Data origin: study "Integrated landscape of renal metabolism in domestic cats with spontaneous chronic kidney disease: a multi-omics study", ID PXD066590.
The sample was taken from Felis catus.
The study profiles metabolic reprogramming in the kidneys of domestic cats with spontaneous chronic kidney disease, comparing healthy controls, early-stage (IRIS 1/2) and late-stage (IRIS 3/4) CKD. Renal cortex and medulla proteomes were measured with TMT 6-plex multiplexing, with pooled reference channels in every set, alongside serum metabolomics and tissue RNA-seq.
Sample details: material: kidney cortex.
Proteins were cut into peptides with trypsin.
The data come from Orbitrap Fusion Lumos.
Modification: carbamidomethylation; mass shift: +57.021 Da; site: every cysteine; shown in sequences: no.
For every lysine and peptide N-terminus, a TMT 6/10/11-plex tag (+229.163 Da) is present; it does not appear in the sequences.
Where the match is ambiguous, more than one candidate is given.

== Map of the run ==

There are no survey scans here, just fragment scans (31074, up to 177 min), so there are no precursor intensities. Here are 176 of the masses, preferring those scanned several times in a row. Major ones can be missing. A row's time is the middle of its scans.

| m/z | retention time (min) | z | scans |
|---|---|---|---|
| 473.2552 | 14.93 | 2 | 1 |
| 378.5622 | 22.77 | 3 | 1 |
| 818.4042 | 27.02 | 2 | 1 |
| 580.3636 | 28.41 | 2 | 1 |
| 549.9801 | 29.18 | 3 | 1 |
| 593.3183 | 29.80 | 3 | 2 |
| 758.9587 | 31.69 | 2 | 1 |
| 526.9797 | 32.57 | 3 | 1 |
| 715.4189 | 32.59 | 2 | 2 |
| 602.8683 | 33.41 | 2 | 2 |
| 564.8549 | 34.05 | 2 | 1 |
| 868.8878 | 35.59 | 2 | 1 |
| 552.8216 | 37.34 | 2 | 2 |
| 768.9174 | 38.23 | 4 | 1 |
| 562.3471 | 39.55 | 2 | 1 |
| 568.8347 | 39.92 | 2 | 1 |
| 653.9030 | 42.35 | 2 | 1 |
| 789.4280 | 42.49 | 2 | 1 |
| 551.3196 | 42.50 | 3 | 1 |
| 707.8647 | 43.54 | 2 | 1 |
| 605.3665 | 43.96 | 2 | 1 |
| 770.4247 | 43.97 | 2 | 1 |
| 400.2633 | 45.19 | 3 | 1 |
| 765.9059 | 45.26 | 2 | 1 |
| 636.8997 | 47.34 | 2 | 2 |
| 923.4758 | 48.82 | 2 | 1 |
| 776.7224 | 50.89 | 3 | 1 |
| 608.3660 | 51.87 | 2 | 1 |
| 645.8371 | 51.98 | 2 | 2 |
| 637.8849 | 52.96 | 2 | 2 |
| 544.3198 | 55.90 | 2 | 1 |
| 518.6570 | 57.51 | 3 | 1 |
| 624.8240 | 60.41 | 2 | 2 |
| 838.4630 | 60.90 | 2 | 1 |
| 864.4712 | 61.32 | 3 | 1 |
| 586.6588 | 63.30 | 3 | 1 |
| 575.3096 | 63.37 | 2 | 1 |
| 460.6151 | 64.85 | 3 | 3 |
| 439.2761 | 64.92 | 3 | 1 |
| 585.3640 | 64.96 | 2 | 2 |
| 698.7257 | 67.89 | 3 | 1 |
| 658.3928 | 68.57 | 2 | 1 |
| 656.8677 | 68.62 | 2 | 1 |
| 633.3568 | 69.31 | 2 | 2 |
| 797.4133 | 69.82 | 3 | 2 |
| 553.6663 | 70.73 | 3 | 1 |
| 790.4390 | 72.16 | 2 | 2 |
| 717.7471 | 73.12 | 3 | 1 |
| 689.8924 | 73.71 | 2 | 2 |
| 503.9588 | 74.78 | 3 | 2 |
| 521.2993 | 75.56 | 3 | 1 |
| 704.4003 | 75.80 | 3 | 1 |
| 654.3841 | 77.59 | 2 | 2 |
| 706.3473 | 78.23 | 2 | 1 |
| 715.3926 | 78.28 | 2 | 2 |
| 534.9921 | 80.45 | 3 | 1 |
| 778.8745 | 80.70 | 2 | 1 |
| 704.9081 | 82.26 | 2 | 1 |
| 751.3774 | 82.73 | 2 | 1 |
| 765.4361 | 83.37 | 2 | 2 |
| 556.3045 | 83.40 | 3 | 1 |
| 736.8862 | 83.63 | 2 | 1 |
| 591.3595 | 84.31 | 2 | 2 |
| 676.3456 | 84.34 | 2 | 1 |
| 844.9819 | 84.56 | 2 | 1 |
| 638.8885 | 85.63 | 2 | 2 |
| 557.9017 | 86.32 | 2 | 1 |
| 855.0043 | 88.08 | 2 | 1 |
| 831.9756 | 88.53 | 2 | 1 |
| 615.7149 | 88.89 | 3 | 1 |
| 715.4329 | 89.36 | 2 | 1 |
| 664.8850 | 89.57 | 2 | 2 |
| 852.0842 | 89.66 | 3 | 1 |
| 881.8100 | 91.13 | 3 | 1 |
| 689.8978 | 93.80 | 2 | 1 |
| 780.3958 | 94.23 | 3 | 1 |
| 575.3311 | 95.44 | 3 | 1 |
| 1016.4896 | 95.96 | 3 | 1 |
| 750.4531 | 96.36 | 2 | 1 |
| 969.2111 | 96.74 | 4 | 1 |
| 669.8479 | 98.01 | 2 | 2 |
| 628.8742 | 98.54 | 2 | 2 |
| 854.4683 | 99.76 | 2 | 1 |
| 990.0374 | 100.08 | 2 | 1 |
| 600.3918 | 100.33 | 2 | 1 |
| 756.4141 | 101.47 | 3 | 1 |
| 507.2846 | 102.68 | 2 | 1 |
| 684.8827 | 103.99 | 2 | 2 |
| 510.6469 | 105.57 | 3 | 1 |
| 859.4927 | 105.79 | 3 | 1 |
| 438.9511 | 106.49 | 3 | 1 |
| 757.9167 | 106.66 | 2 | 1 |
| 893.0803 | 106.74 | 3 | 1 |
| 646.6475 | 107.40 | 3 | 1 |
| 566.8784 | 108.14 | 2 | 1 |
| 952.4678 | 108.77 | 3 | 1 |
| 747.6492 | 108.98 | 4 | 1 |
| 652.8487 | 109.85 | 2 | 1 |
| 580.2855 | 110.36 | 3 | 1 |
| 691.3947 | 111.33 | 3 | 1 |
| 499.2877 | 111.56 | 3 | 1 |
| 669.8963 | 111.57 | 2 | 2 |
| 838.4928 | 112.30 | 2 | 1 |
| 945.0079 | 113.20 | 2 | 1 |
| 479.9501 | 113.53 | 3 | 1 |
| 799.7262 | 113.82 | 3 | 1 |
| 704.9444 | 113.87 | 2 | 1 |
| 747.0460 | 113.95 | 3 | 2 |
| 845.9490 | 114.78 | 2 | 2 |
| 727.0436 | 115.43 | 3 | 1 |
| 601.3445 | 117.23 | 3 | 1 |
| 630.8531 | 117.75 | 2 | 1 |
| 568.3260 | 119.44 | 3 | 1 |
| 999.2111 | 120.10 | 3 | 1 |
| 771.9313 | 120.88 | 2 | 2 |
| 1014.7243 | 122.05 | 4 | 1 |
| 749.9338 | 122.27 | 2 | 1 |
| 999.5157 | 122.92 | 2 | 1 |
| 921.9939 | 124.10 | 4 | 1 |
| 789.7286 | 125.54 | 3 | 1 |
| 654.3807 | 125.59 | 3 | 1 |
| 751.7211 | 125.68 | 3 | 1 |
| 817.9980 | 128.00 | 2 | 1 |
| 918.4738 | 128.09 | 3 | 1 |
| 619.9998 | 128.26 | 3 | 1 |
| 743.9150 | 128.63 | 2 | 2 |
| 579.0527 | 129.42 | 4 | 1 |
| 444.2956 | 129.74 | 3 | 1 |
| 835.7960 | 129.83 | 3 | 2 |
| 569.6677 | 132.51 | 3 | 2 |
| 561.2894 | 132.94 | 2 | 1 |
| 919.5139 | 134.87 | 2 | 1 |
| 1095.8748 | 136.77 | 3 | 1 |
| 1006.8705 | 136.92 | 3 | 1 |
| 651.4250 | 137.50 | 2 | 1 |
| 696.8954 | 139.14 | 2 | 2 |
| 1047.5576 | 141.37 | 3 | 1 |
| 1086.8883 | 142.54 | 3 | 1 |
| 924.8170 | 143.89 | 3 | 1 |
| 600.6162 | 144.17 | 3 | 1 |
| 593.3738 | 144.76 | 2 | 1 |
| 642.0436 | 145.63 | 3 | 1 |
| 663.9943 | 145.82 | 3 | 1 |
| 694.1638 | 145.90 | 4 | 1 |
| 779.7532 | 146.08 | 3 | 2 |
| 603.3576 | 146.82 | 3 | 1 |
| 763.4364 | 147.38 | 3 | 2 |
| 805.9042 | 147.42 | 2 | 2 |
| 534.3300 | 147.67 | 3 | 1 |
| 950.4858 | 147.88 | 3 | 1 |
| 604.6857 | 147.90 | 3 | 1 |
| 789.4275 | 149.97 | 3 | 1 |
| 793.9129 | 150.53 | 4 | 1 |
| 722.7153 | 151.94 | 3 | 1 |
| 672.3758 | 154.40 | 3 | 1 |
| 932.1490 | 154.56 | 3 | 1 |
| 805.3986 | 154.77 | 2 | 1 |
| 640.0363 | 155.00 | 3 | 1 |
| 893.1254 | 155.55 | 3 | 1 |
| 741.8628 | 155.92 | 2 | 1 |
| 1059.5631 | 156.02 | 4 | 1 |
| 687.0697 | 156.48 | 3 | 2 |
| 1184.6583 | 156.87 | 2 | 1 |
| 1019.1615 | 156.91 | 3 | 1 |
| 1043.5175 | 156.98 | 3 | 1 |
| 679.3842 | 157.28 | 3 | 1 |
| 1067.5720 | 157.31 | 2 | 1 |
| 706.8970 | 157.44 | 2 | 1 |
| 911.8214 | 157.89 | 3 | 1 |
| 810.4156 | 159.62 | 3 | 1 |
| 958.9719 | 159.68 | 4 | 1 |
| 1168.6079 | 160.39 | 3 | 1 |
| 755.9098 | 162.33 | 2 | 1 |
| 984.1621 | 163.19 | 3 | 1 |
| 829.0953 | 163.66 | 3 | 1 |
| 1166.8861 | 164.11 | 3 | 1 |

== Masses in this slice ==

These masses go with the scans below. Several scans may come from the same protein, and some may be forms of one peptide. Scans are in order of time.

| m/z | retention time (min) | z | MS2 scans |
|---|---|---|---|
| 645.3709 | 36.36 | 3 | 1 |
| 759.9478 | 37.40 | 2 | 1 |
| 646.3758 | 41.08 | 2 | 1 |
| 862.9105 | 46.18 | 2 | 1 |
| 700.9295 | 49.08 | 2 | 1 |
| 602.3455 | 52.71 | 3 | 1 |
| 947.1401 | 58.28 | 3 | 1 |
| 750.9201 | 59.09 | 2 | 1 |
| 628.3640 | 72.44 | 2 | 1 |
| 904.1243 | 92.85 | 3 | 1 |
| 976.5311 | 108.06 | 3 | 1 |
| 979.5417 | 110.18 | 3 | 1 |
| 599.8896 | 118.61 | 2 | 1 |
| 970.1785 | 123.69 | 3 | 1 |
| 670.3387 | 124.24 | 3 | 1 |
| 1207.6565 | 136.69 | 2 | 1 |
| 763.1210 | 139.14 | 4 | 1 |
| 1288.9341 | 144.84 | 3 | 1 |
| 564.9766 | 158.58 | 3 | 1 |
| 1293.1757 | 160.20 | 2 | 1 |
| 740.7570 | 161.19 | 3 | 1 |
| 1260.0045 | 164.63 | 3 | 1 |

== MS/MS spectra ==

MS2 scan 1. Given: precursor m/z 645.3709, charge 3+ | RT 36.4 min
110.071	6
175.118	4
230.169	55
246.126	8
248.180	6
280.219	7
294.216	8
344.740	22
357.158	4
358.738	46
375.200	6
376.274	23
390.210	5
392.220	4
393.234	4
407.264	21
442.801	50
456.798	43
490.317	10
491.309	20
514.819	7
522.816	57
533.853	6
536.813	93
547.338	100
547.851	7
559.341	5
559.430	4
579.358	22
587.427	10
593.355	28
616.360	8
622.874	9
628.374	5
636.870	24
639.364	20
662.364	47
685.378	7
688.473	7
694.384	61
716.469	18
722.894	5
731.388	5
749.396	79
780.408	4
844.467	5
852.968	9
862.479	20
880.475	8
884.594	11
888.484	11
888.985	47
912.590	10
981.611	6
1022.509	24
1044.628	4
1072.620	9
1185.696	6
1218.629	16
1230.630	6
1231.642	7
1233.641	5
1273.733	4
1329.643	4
Best candidate: KEPVCISN[+0.9840]GNK (99%)
Source protein: 1-acylglycerol-3-phosphate O-acyltransferase ABHD5 (ABHD5, A0ABI7WDM3)
Matched peaks: 230.17 = intact tag | 294.22 = b1^2+ | 357.16 = PVC internal | 358.74 = b2^2+ | 375.20 = y5^2+ | 376.27 = y1 | 407.26 = b3^2+ | 456.80 = b4^2+ | 490.32 = y2 | 536.81 = b5^2+ | 547.34 = y3 | 559.43 = a1 | 587.43 = b1 | 593.36 = b6^2+ | 636.87 = b7^2+ | 639.36 = parent-H2O^3+ | 662.36 = y4 | 685.38 = b8-H2O^2+ | 688.47 = a2 | 694.38 = b8^2+ | 716.47 = b2 | 722.89 = b9^2+ | 731.39 = y5-H2O | 749.40 = y5 | 844.47 = y6-H2O | 862.48 = y6 | 884.59 = a4 | 912.59 = b4 | 1022.51 = y7 | 1044.63 = a5 | 1072.62 = b5 | 1185.70 = b6 | 1218.63 = y9

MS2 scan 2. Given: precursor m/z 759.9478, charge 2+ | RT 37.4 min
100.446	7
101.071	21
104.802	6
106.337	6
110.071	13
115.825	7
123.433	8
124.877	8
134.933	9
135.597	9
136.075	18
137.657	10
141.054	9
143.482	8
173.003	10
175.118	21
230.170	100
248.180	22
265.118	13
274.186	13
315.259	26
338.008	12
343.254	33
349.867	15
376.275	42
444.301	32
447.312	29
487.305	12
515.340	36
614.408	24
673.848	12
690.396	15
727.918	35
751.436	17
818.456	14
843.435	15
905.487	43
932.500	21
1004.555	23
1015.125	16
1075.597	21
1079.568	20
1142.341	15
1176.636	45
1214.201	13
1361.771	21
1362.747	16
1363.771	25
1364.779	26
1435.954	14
Best candidate: ITAVSQNEAK (99%)
Source protein: Family with sequence similarity 169 member A (FAM169A, A0ABI7ZV73)
Matched peaks: 101.07 = imm Q | 230.17 = intact tag | 315.26 = a1 | 343.25 = b1 | 376.28 = y1 | 444.30 = b2 | 447.31 = y2 | 515.34 = b3 | 614.41 = b4 | 690.40 = y4 | 751.44 = parent-NH3^2+ | 818.46 = y5 | 905.49 = y6 | 1004.56 = y7 | 1075.60 = y8 | 1176.64 = y9

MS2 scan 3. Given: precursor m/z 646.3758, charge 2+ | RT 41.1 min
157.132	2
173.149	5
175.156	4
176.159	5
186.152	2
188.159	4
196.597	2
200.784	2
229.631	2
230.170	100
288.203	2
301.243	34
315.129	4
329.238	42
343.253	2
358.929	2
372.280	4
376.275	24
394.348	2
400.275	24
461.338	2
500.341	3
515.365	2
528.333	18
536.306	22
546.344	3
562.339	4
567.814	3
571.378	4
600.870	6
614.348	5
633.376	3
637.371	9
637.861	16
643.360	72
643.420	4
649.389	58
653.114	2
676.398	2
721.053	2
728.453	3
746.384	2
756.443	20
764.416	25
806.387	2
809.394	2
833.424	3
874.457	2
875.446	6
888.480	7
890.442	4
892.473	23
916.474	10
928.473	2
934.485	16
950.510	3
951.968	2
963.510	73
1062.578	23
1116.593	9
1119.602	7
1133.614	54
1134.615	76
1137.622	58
Best candidate: VAQDLCK (99%)
Source protein: Electron transfer flavoprotein subunit alpha, mitochondrial (ETFA, A0ABI7Y222)
Matched peaks: 230.17 = intact tag | 301.24 = a1 | 315.13 = AQD internal | 329.24 = b1 | 372.28 = a2 | 376.28 = y1 | 400.28 = b2 | 500.34 = a3 | 528.33 = b3 | 536.31 = y2 | 637.37 = parent-H2O^2+ | 637.86 = parent-NH3^2+ | 643.36 = b4 | 649.39 = y3 | 728.45 = a5 | 756.44 = b5 | 764.42 = y4 | 874.46 = y5-H2O | 875.45 = y5-NH3 | 888.48 = a6 | 892.47 = y5 | 916.47 = b6 | 963.51 = y6

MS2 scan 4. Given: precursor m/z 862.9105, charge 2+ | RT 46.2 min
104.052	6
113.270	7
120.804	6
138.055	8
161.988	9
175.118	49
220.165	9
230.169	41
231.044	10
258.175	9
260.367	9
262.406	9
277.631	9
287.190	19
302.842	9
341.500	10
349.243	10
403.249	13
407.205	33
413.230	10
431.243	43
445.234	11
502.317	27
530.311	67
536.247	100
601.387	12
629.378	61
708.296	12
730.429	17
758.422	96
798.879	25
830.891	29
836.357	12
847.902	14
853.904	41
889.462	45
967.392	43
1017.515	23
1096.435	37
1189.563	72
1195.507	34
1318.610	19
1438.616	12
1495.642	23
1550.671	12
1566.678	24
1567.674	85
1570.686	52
Best candidate: GGSVVEMQGDEMTR (99%)
Source protein: Isocitrate dehydrogenase [NADP] (IDH1, A0ABI7YFB6)
Matched peaks: 104.05 = imm M | 175.12 = y1 | 230.17 = intact tag | 287.19 = b1 | 403.25 = a3 | 407.21 = y3 | 413.23 = b3-H2O | 431.24 = b3 | 502.32 = a4 | 530.31 = b4 | 536.25 = y4 | 601.39 = a5 | 629.38 = b5 | 708.30 = y6 | 730.43 = a6 | 758.42 = b6 | 836.36 = y7 | 853.90 = parent-H2O^2+ | 889.46 = b7 | 967.39 = y8 | 1017.52 = b8 | 1096.44 = y9 | 1189.56 = b10 | 1195.51 = y10 | 1318.61 = b11 | 1438.62 = y13

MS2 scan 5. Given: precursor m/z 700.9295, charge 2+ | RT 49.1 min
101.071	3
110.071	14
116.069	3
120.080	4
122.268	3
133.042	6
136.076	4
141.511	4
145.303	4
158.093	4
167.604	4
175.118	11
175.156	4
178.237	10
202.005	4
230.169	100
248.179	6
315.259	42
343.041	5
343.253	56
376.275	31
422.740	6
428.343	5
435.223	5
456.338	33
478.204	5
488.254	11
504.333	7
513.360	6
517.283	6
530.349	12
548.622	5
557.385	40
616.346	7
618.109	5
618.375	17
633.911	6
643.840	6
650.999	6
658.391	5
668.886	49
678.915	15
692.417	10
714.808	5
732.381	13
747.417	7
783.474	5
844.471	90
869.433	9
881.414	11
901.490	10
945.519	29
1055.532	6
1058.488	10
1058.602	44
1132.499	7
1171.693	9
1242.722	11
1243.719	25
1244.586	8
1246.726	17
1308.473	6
Best candidate: ILTPENQK (99%)
Source protein: Deoxynucleoside kinase domain-containing protein (TK2, A0ABI7W428)
Matched peaks: 101.07 = imm Q | 230.17 = intact tag | 315.26 = a1 | 343.25 = b1 | 376.28 = y1 | 422.74 = y5^2+ | 428.34 = a2 | 456.34 = b2 | 504.33 = y2 | 557.39 = b3 | 618.38 = y3 | 692.42 = parent-NH3^2+ | 747.42 = y4 | 783.47 = b5 | 844.47 = y5 | 945.52 = y6 | 1058.60 = y7

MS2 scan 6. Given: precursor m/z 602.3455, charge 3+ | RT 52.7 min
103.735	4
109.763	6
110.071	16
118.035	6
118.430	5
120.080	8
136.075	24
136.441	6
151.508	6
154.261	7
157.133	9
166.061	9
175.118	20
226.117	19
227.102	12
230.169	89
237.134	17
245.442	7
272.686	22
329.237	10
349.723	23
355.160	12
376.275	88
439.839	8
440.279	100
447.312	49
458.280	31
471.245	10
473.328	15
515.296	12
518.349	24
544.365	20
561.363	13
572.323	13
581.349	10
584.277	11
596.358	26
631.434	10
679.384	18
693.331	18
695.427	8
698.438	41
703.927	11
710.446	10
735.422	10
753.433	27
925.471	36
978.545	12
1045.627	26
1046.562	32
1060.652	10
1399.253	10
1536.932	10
Best candidate: VEPPTPQEPGPAK (99%)
Source protein: PH domain-containing protein (MPRIP, A0ABI7YER9)
Matched peaks: 226.12 = PQ internal | 227.10 = EP internal | 230.17 = intact tag | 272.69 = y3^2+ | 329.24 = b1 | 349.72 = y5^2+ | 355.16 = PQE internal | 376.28 = y1 | 447.31 = y2 | 458.28 = b2 | 544.37 = y3 | 698.44 = y5 | 735.42 = b5-H2O | 753.43 = b5 | 978.55 = b7

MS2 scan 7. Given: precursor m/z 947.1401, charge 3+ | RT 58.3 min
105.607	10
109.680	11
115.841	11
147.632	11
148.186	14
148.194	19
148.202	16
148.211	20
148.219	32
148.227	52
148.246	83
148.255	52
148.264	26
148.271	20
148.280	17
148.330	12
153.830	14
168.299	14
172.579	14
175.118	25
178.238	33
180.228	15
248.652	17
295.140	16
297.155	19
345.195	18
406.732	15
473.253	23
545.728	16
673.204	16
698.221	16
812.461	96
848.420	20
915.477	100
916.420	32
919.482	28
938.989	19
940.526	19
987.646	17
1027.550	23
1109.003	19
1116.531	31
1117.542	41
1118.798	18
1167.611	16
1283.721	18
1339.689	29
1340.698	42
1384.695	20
Best candidate: DQPDGSSLSPAQSPSQSQPPAASTLR via the M+1 peak (90%)
Source protein: PH domain-containing protein (MPRIP, A0ABI7YER9)
Matched peaks: 175.12 = y1 | 297.16 = PAQ internal | 345.20 = b1 | 406.73 = y8^2+ | 473.25 = b2 | 812.46 = y8 | 916.42 = b7 | 940.53 = y9 | 1027.55 = y10 | 1116.53 = b9 | 1117.54 = b9 isotope | 1339.69 = y13 | 1340.70 = y13 isotope

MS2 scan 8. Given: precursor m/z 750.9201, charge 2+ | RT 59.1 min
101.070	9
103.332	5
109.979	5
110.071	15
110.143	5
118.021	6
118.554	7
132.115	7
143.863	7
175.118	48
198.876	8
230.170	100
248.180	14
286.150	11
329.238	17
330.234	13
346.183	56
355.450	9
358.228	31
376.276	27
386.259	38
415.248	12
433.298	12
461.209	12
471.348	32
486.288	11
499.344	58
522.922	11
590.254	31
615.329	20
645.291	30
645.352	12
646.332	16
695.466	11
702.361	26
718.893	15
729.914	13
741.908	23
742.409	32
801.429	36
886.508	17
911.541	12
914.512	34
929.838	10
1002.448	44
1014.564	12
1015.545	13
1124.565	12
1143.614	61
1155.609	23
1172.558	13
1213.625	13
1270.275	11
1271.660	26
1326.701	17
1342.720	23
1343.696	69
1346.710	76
Best candidate: QGAESVLQNGLR (99%)
Source protein: Solute carrier family 5 member 12 (SLC5A12, A0ABI7XJU8)
Matched peaks: 101.07 = imm Q | 175.12 = y1 | 230.17 = intact tag | 330.23 = a1 | 358.23 = b1 | 415.25 = b2 | 486.29 = b3 | 615.33 = b4 | 702.36 = b5 | 741.91 = parent-H2O^2+ | 742.41 = parent-NH3^2+ | 801.43 = b6 | 886.51 = y8 | 914.51 = b7 | 1015.55 = y9 | 1143.61 = y11 | 1213.63 = b10

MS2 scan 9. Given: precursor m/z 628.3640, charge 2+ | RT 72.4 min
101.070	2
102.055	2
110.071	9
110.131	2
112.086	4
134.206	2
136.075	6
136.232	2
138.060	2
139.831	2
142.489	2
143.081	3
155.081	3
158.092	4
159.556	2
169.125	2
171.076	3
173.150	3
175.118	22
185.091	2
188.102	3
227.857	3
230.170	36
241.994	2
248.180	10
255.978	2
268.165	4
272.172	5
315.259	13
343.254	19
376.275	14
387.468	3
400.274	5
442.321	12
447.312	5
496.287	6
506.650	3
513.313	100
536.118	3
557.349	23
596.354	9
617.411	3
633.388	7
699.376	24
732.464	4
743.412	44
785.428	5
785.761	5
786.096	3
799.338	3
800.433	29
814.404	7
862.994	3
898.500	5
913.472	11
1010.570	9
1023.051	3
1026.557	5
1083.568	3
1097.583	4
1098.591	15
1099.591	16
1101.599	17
Best candidate: LVDADGPLAR (99%)
Source protein: Disintegrin and metalloproteinase domain-containing protein 10 (ADAM10, A0ABI7YMQ8)
Matched peaks: 112.09 = imm R-NH3 | 155.08 = GP internal | 158.09 = y1-NH3 | 175.12 = y1 | 230.17 = intact tag | 268.17 = GPL internal | 315.26 = a1 | 343.25 = b1 | 442.32 = b2 | 496.29 = y5-NH3 | 513.31 = y5 | 557.35 = b3 | 699.38 = y7 | 743.41 = b5 | 800.43 = b6 | 814.40 = y8 | 913.47 = y9 | 1010.57 = b8

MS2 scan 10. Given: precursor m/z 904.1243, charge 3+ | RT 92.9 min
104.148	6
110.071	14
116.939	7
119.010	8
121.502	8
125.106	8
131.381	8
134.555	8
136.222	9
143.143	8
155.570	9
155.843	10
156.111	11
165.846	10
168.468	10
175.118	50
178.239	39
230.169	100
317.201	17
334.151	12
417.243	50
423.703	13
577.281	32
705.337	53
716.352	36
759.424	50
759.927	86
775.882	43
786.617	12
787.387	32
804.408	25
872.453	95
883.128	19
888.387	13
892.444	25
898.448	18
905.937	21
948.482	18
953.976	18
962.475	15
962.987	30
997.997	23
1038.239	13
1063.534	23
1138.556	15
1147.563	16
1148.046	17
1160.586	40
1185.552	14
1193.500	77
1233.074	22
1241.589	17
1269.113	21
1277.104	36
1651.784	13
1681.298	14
Best candidate: SMEQVCGGDKPYIAPSDLER (99%)
Source protein: GB1/RHD3-type G domain-containing protein (ATL2, A0ABI7XFV2)
Matched peaks: 175.12 = y1 | 230.17 = intact tag | 317.20 = b1 | 417.24 = y3 | 577.28 = b3 | 705.34 = b4 | 716.35 = y6 | 759.42 = y11^2+ | 759.93 = y11^2+ isotope | 775.88 = b10^2+ | 787.39 = y7 | 804.41 = b5 | 898.45 = parent-NH3^3+ | 905.94 = b12^2+ | 953.98 = y15^2+ | 962.48 = b13^2+ | 998.00 = b14^2+ | 1063.53 = y9 | 1138.56 = b17-H2O^2+ | 1147.56 = b17^2+ | 1160.59 = y10 | 1193.50 = b9

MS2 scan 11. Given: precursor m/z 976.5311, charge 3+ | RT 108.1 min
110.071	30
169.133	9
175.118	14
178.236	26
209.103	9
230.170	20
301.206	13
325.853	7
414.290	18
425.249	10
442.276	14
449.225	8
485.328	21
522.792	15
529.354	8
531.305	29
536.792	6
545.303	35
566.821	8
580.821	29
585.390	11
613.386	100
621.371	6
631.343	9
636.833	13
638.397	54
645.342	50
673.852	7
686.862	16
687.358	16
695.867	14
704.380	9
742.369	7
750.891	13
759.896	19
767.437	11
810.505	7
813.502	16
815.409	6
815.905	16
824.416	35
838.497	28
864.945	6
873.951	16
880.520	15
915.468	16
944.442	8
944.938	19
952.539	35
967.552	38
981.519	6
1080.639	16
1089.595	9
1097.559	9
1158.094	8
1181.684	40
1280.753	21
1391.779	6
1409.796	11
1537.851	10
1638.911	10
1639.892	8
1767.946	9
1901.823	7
Best candidate: AIAQPQNHAETQEVTLSLEPVPVAR (99%)
Source protein: Ig-like domain-containing protein (NECTIN2, A0ABI7Y602)
Matched peaks: 110.07 = imm H | 175.12 = y1 | 209.10 = HA internal | 230.17 = intact tag | 301.21 = b1 | 414.29 = b2 | 425.25 = y4-NH3 | 442.28 = y4 | 485.33 = b3 | 536.79 = b8-NH3^2+ | 545.30 = b8^2+ | 580.82 = b9^2+ | 585.39 = a4 | 613.39 = b4 | 621.37 = y6-NH3 | 636.83 = b10-NH3^2+ | 638.40 = y6 | 645.34 = b10^2+ | 686.86 = b11-H2O^2+ | 687.36 = b11-NH3^2+ | 695.87 = b11^2+ | 750.89 = b12-H2O^2+ | 759.90 = b12^2+ | 767.44 = y7 | 810.51 = a6 | 815.41 = b13-H2O^2+ | 815.91 = b13-NH3^2+ | 824.42 = b13^2+ | 838.50 = b6 | 864.95 = b14-H2O^2+ | 873.95 = b14^2+ | 880.52 = y8 | 915.47 = b15-H2O^2+ | 952.54 = b7 | 967.55 = y9 | 1080.64 = y10 | 1089.60 = b8 | 1158.09 = y21^2+ | 1181.68 = y11 | 1280.75 = y12 | 1391.78 = y13-H2O | 1409.80 = y13 | 1537.85 = y14 | 1638.91 = y15 | 1767.95 = y16

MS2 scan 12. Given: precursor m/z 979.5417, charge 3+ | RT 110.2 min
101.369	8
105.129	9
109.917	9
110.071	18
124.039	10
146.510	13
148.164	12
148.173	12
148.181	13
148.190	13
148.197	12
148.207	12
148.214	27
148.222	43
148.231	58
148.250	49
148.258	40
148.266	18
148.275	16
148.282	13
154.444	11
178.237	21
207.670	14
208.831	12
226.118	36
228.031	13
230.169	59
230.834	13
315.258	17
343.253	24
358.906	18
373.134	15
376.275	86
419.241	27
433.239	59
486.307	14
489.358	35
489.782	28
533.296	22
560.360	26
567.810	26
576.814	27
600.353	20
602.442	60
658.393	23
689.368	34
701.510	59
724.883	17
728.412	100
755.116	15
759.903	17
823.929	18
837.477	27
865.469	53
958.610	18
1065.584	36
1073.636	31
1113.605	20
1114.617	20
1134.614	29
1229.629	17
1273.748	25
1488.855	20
Best candidate: LQEQHLSSPQASQSLDQEVLLK (99%)
Source protein: Bcl-2 Bcl-2 homology region 1-3 domain-containing protein (BCL2L13, A0ABI7YY40)
Matched peaks: 110.07 = imm H | 226.12 = PQ internal | 230.17 = intact tag | 315.26 = a1 | 343.25 = b1 | 373.13 = DQE internal | 376.28 = y1 | 433.24 = b5^2+ | 489.36 = y2 | 489.78 = b6^2+ | 533.30 = b7^2+ | 567.81 = b8-H2O^2+ | 576.81 = b8^2+ | 600.35 = b3 | 602.44 = y3 | 689.37 = b10^2+ | 701.51 = y4 | 724.88 = b11^2+ | 728.41 = b4 | 837.48 = a5 | 865.47 = b5 | 958.61 = y6 | 1065.58 = b7 | 1073.64 = y7 | 1134.61 = b8-H2O | 1273.75 = y9 | 1488.86 = y11

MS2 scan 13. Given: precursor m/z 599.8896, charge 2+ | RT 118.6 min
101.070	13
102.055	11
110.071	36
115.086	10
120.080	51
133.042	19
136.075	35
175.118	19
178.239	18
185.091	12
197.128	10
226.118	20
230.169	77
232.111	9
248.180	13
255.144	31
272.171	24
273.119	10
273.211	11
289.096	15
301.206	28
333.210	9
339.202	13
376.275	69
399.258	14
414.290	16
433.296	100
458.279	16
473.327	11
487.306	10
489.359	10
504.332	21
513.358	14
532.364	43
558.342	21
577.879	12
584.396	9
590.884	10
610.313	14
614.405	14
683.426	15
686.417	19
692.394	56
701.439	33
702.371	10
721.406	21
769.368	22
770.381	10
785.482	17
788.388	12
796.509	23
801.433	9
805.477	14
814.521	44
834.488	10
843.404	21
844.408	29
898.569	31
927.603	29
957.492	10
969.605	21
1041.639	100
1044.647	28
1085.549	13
Best candidate: LAVTSLIPR (60%) or ALVTSLIPR (35%)
Source protein: TRASH domain-containing protein (ZMYM6, M3WQU9), if the peptide is right
Matched peaks (top candidate): 175.12 = y1 | 230.17 = intact tag | 255.14 = y2-NH3 | 272.17 = y2 | 414.29 = b2 | 513.36 = b3 | 590.88 = parent-H2O^2+ | 614.41 = b4 | 683.43 = b5-H2O | 686.42 = y6 | 701.44 = b5 | 785.48 = y7 | 796.51 = b6-H2O | 814.52 = b6 | 927.60 = b7

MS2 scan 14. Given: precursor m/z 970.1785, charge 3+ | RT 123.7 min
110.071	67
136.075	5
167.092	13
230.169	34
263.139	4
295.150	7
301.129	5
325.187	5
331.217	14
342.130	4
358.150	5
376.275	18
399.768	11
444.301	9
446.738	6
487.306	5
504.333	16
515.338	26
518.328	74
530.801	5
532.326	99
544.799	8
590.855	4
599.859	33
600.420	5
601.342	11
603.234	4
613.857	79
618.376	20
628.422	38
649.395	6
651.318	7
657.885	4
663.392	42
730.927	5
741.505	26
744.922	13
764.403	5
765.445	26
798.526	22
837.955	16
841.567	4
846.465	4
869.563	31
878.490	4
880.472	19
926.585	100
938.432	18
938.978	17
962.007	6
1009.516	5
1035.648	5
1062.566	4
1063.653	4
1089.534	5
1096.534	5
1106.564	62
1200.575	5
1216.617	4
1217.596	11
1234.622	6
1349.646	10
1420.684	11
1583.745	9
Best candidate: TIAILGAGHYVYADQPEDFNQK (99%)
Source protein: 1-acylglycerol-3-phosphate O-acyltransferase ABHD5 (ABHD5, A0ABI7WDM3)
Matched peaks: 110.07 = imm H | 136.08 = imm Y | 230.17 = intact tag | 263.14 = YV internal | 301.13 = HY internal | 331.22 = b1 | 342.13 = PED internal | 358.15 = GHY internal | 376.28 = y1 | 444.30 = b2 | 487.31 = y2-NH3 | 504.33 = y2 | 515.34 = b3 | 532.33 = b9^2+ | 613.86 = b10^2+ | 618.38 = y3 | 628.42 = b4 | 663.39 = b11^2+ | 741.51 = b5 | 744.92 = b12^2+ | 765.45 = y4 | 798.53 = b6 | 837.96 = b14^2+ | 841.57 = a7 | 869.56 = b7 | 880.47 = y5 | 926.59 = b8 | 1009.52 = y6 | 1035.65 = a9 | 1063.65 = b9 | 1089.53 = y7-NH3 | 1106.56 = y7 | 1216.62 = y8-H2O | 1217.60 = y8-NH3 | 1234.62 = y8 | 1349.65 = y9 | 1420.68 = y10 | 1583.75 = y11

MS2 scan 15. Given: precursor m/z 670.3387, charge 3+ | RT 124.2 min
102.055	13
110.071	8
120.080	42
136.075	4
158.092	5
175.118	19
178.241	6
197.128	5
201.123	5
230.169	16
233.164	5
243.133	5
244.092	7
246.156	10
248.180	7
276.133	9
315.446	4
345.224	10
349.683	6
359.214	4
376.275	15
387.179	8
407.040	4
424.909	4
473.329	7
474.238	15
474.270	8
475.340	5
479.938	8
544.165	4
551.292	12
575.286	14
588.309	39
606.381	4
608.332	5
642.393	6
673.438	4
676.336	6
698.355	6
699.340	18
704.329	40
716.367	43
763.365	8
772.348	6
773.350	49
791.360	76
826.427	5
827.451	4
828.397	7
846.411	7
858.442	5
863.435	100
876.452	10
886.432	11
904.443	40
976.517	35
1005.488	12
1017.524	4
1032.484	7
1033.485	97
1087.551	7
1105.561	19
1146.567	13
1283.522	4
Best candidate: EDTESLEIFQNEVAR (99%)
Source protein: Endoplasmic reticulum protein 44 (ERP44, A0ABI7X669)
Matched peaks: 102.06 = imm E | 120.08 = imm F | 158.09 = y1-NH3 | 175.12 = y1 | 201.12 = SL internal | 230.17 = intact tag | 243.13 = LE internal | 244.09 = NE internal | 246.16 = y2 | 276.13 = FQ internal | 345.22 = y3 | 349.68 = y6-H2O^2+ | 359.21 = b1 | 474.24 = b2 | 474.27 = y4 | 575.29 = b3 | 588.31 = y5 | 676.34 = a4 | 698.36 = y6-H2O | 699.34 = y6-NH3 | 704.33 = b4 | 716.37 = y6 | 763.37 = a5 | 773.35 = b5-H2O | 791.36 = b5 | 846.41 = y7-NH3 | 863.44 = y7 | 876.45 = a6 | 886.43 = b6-H2O | 904.44 = b6 | 976.52 = y8 | 1005.49 = a7 | 1033.49 = b7 | 1087.55 = y9-H2O | 1105.56 = y9 | 1146.57 = b8

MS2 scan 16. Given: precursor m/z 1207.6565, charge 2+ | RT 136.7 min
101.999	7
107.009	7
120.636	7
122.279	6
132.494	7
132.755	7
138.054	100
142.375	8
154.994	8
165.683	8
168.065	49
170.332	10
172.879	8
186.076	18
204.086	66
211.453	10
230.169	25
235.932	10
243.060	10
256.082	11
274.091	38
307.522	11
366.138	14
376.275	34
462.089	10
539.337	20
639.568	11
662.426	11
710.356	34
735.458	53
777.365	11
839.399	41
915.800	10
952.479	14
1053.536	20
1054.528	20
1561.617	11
Best candidate: TYTDELTPIESTVPVYK (90%)
Source protein: NADH dehydrogenase [ubiquinone] iron-sulfur protein 3, mitochondrial (NDUFS3, A0ABI7Y8K6)
Matched peaks: 230.17 = intact tag | 376.28 = y1 | 539.34 = y2 | 710.36 = b4 | 735.46 = y4 | 839.40 = b5 | 952.48 = b6 | 1053.54 = b7

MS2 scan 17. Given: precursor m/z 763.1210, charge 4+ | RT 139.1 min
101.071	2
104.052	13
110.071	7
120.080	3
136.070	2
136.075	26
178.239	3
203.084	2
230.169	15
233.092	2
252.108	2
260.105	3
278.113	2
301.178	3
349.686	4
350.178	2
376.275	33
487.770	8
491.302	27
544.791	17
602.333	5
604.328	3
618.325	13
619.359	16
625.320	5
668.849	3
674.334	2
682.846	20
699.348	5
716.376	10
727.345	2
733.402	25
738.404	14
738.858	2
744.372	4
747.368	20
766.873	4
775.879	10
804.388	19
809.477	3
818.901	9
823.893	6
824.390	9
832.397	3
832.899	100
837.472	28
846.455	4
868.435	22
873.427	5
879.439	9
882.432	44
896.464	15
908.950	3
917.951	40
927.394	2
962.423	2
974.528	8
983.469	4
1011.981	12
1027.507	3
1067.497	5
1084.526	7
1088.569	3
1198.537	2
Best candidate: MTYLVHNFEEGGGVAMGMYNQDK (99%)
Source protein: Isocitrate dehydrogenase [NADP] (IDH1, A0ABI7YFB6)
Matched peaks: 101.07 = imm Q | 104.05 = imm M | 110.07 = imm H | 120.08 = imm F | 136.08 = imm Y | 203.08 = AM internal | 230.17 = intact tag | 252.11 = HN internal | 260.11 = AMG internal | 278.11 = YN internal | 301.18 = y3-H2O^2+ | 376.28 = y1 | 487.77 = b6^2+ | 491.30 = y2 | 544.79 = b7^2+ | 602.33 = y3-NH3 | 618.33 = b8^2+ | 619.36 = y3 | 625.32 = b3 | 674.33 = b9-NH3^2+ | 682.85 = b9^2+ | 716.38 = y4-NH3 | 733.40 = y4 | 738.40 = b4 | 738.86 = b10-NH3^2+ | 747.37 = b10^2+ | 766.87 = b11-H2O^2+ | 775.88 = b11^2+ | 804.39 = b12^2+ | 809.48 = a5 | 823.89 = b13-H2O^2+ | 824.39 = b13-NH3^2+ | 832.90 = b13^2+ | 837.47 = b5 | 873.43 = b14-H2O^2+ | 879.44 = y5-NH3 | 882.43 = b14^2+ | 896.46 = y5 | 908.95 = b15-H2O^2+ | 917.95 = b15^2+ | 974.53 = b6 | 983.47 = b16^2+ | 1011.98 = b17^2+ | 1027.51 = y6 | 1067.50 = y7-NH3 | 1084.53 = y7 | 1088.57 = b7 | 1198.54 = y8-NH3

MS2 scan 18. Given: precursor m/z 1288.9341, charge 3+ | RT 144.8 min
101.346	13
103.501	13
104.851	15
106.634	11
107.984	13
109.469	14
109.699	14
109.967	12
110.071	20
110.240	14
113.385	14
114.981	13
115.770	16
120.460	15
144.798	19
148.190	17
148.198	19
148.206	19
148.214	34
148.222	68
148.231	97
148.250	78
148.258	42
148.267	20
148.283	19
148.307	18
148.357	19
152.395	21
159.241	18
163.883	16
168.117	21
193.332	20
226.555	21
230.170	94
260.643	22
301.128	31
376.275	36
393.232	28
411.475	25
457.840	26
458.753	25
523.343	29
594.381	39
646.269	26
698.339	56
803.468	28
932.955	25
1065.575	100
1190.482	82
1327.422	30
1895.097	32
Best candidate: YSSMFDDDTVTEYIYHCNVQTPSGETAFK via the M+1 peak (90%)
Source protein: 1-acylglycerol-3-phosphate O-acyltransferase ABHD5 (ABHD5, A0ABI7WDM3)
Matched peaks: 110.07 = imm H | 230.17 = intact tag | 376.28 = y1 | 393.23 = b1 | 523.34 = y2 | 594.38 = y3 | 698.34 = b4 | 1065.58 = y8 | 1190.48 = b8

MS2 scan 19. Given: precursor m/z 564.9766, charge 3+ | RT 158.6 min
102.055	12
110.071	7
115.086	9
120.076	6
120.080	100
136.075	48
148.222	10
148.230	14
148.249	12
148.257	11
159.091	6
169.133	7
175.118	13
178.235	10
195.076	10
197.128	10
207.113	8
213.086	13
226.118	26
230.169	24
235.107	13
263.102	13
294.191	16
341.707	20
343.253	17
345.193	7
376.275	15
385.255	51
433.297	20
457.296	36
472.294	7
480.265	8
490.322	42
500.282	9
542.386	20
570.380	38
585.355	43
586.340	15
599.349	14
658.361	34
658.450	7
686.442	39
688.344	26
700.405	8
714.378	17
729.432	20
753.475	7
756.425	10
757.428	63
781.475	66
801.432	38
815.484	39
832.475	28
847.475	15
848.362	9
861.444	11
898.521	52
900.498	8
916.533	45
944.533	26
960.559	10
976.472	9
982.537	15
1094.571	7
Best candidate: LNIFDFDVDPLR (99%)
Source protein: Solute carrier family 5 member 12 (SLC5A12, A0ABI7XJU8)
Matched peaks: 120.08 = imm F | 175.12 = y1 | 230.17 = intact tag | 343.25 = b1 | 385.26 = y3 | 457.30 = b2 | 500.28 = y4 | 542.39 = a3 | 570.38 = b3 | 599.35 = y5 | 714.38 = y6 | 832.48 = b5 | 861.44 = y7 | 976.47 = y8 | 1094.57 = b7

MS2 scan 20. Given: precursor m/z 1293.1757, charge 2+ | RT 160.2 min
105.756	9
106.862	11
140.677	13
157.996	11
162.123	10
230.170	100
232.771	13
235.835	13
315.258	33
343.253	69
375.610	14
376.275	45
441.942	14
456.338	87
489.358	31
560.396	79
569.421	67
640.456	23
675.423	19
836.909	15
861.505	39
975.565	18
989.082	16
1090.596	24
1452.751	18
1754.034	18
Best candidate: LLLAGYDDFNCNVWDALK (99%)
Source protein: G protein subunit beta 1 (GNB1, A0ABI8AFL9)
Matched peaks: 230.17 = intact tag | 315.26 = a1 | 343.25 = b1 | 376.28 = y1 | 456.34 = b2 | 489.36 = y2 | 560.40 = y3 | 569.42 = b3 | 640.46 = b4 | 675.42 = y4 | 861.51 = y5 | 975.57 = b7 | 1090.60 = b8

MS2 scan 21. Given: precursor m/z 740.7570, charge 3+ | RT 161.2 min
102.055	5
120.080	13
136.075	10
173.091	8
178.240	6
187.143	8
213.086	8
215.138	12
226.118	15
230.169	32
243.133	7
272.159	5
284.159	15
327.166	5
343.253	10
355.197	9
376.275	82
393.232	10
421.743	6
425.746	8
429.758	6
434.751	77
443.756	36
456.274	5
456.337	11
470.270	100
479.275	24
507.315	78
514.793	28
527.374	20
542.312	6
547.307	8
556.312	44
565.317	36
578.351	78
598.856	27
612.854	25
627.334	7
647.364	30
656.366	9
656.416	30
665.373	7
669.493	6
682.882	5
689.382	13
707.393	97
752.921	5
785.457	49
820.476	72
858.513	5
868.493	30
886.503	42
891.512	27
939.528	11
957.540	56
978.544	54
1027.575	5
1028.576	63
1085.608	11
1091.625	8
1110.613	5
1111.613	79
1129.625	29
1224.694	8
Best candidate: LLAEETAATISAIEAMK (99%)
Source protein: PH domain-containing protein (MPRIP, A0ABI7YER9)
Matched peaks: 102.06 = imm E | 173.09 = TA internal | 187.14 = TI-CO internal | 215.14 = TI internal | 230.17 = intact tag | 243.13 = IE internal | 272.16 = ISA internal | 343.25 = b1 | 376.28 = y1 | 456.34 = b2 | 507.32 = y2 | 527.37 = b3 | 578.35 = y3 | 656.42 = b4 | 689.38 = y4-H2O | 707.39 = y4 | 785.46 = b5 | 820.48 = y5 | 858.51 = a6 | 868.49 = b6-H2O | 886.50 = b6 | 891.51 = y6 | 939.53 = b7-H2O | 957.54 = b7 | 978.54 = y7 | 1028.58 = b8 | 1091.63 = y8 | 1111.61 = b9-H2O | 1129.63 = b9 | 1224.69 = b10-H2O

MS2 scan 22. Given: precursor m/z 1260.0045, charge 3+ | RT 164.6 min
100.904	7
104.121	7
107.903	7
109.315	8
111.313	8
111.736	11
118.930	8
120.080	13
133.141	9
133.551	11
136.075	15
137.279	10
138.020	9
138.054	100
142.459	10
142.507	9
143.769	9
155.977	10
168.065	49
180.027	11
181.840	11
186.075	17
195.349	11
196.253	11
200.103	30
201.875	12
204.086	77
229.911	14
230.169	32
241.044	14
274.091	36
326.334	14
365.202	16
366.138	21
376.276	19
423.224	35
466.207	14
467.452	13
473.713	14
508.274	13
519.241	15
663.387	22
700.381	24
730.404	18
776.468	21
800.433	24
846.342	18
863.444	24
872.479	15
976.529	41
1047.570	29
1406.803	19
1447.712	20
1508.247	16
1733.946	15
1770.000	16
Best candidate: NINEYLAVADDPPLDIQFNPSGYLLLASEK (90%)
Source protein: FAD-dependent oxidoreductase domain-containing protein 1 (FOXRED1, A0ABI7YWZ9)
Matched peaks: 120.08 = imm F | 136.08 = imm Y | 230.17 = intact tag | 376.28 = y1 | 423.22 = DPPL internal | 663.39 = y4 | 700.38 = b4 | 776.47 = y5 | 863.44 = b5 | 976.53 = b6 | 1047.57 = b7 | 1406.80 = y11 | 1447.71 = b11

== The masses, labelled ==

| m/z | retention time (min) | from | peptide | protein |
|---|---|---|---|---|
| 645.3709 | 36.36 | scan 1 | KEPVCISN[+0.9840]GNK | ABHD5 |
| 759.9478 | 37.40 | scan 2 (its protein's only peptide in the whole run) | ITAVSQNEAK | FAM169A (rests on one peptide) |
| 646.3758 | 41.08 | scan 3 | VAQDLCK | ETFA |
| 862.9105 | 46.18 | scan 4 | GGSVVEMQGDEMTR | IDH1 |
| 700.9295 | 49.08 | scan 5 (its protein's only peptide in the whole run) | ILTPENQK | TK2 (rests on one peptide) |
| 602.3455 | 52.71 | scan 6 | VEPPTPQEPGPAK | MPRIP |
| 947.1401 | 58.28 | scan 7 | DQPDGSSLSPAQSPSQSQPPAASTLR via the M+1 peak | MPRIP |
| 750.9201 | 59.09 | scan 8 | QGAESVLQNGLR | SLC5A12 |
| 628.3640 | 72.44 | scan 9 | LVDADGPLAR | ADAM10 |
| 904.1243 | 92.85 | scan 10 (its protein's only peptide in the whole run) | SMEQVCGGDKPYIAPSDLER | ATL2 (rests on one peptide) |
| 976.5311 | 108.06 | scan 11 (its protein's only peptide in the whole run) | AIAQPQNHAETQEVTLSLEPVPVAR | NECTIN2 (rests on one peptide) |
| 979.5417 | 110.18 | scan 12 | LQEQHLSSPQASQSLDQEVLLK | BCL2L13 |
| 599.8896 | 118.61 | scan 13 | LAVTSLIPR (uncertain) | ZMYM6, if the peptide is right |
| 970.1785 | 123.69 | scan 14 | TIAILGAGHYVYADQPEDFNQK | ABHD5 |
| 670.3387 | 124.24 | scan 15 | EDTESLEIFQNEVAR | ERP44 |
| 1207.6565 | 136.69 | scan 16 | TYTDELTPIESTVPVYK | NDUFS3 |
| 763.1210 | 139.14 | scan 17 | MTYLVHNFEEGGGVAMGMYNQDK | IDH1 |
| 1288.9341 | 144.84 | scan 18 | YSSMFDDDTVTEYIYHCNVQTPSGETAFK via the M+1 peak | ABHD5 |
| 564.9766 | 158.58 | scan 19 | LNIFDFDVDPLR | SLC5A12 |
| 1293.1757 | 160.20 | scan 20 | LLLAGYDDFNCNVWDALK | GNB1 |
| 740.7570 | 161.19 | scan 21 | LLAEETAATISAIEAMK | MPRIP |
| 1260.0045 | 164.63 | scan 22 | NINEYLAVADDPPLDIQFNPSGYLLLASEK | FOXRED1 |

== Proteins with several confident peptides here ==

- Scans 1, 14 and 18: 3 peptides of 1-acylglycerol-3-phosphate O-acyltransferase ABHD5 (ABHD5, A0ABI7WDM3). These scans cover residues 52-62, 236-264 and 319-340 of its 349 residues.
- Scans 4 and 17: 2 peptides of Isocitrate dehydrogenase [NADP] (IDH1, A0ABI7YFB6). These scans cover residues 7-20 and 165-187 of its 425 residues.
- Scans 6, 7 and 21: 3 peptides of PH domain-containing protein (MPRIP, A0ABI7YER9). These scans cover residues 162-174, 208-233 and 2096-2112 of its 2374 residues.
- Scans 8 and 19: 2 peptides of Solute carrier family 5 member 12 (SLC5A12, A0ABI7XJU8). These scans cover residues 223-234 and 580-591 of its 619 residues.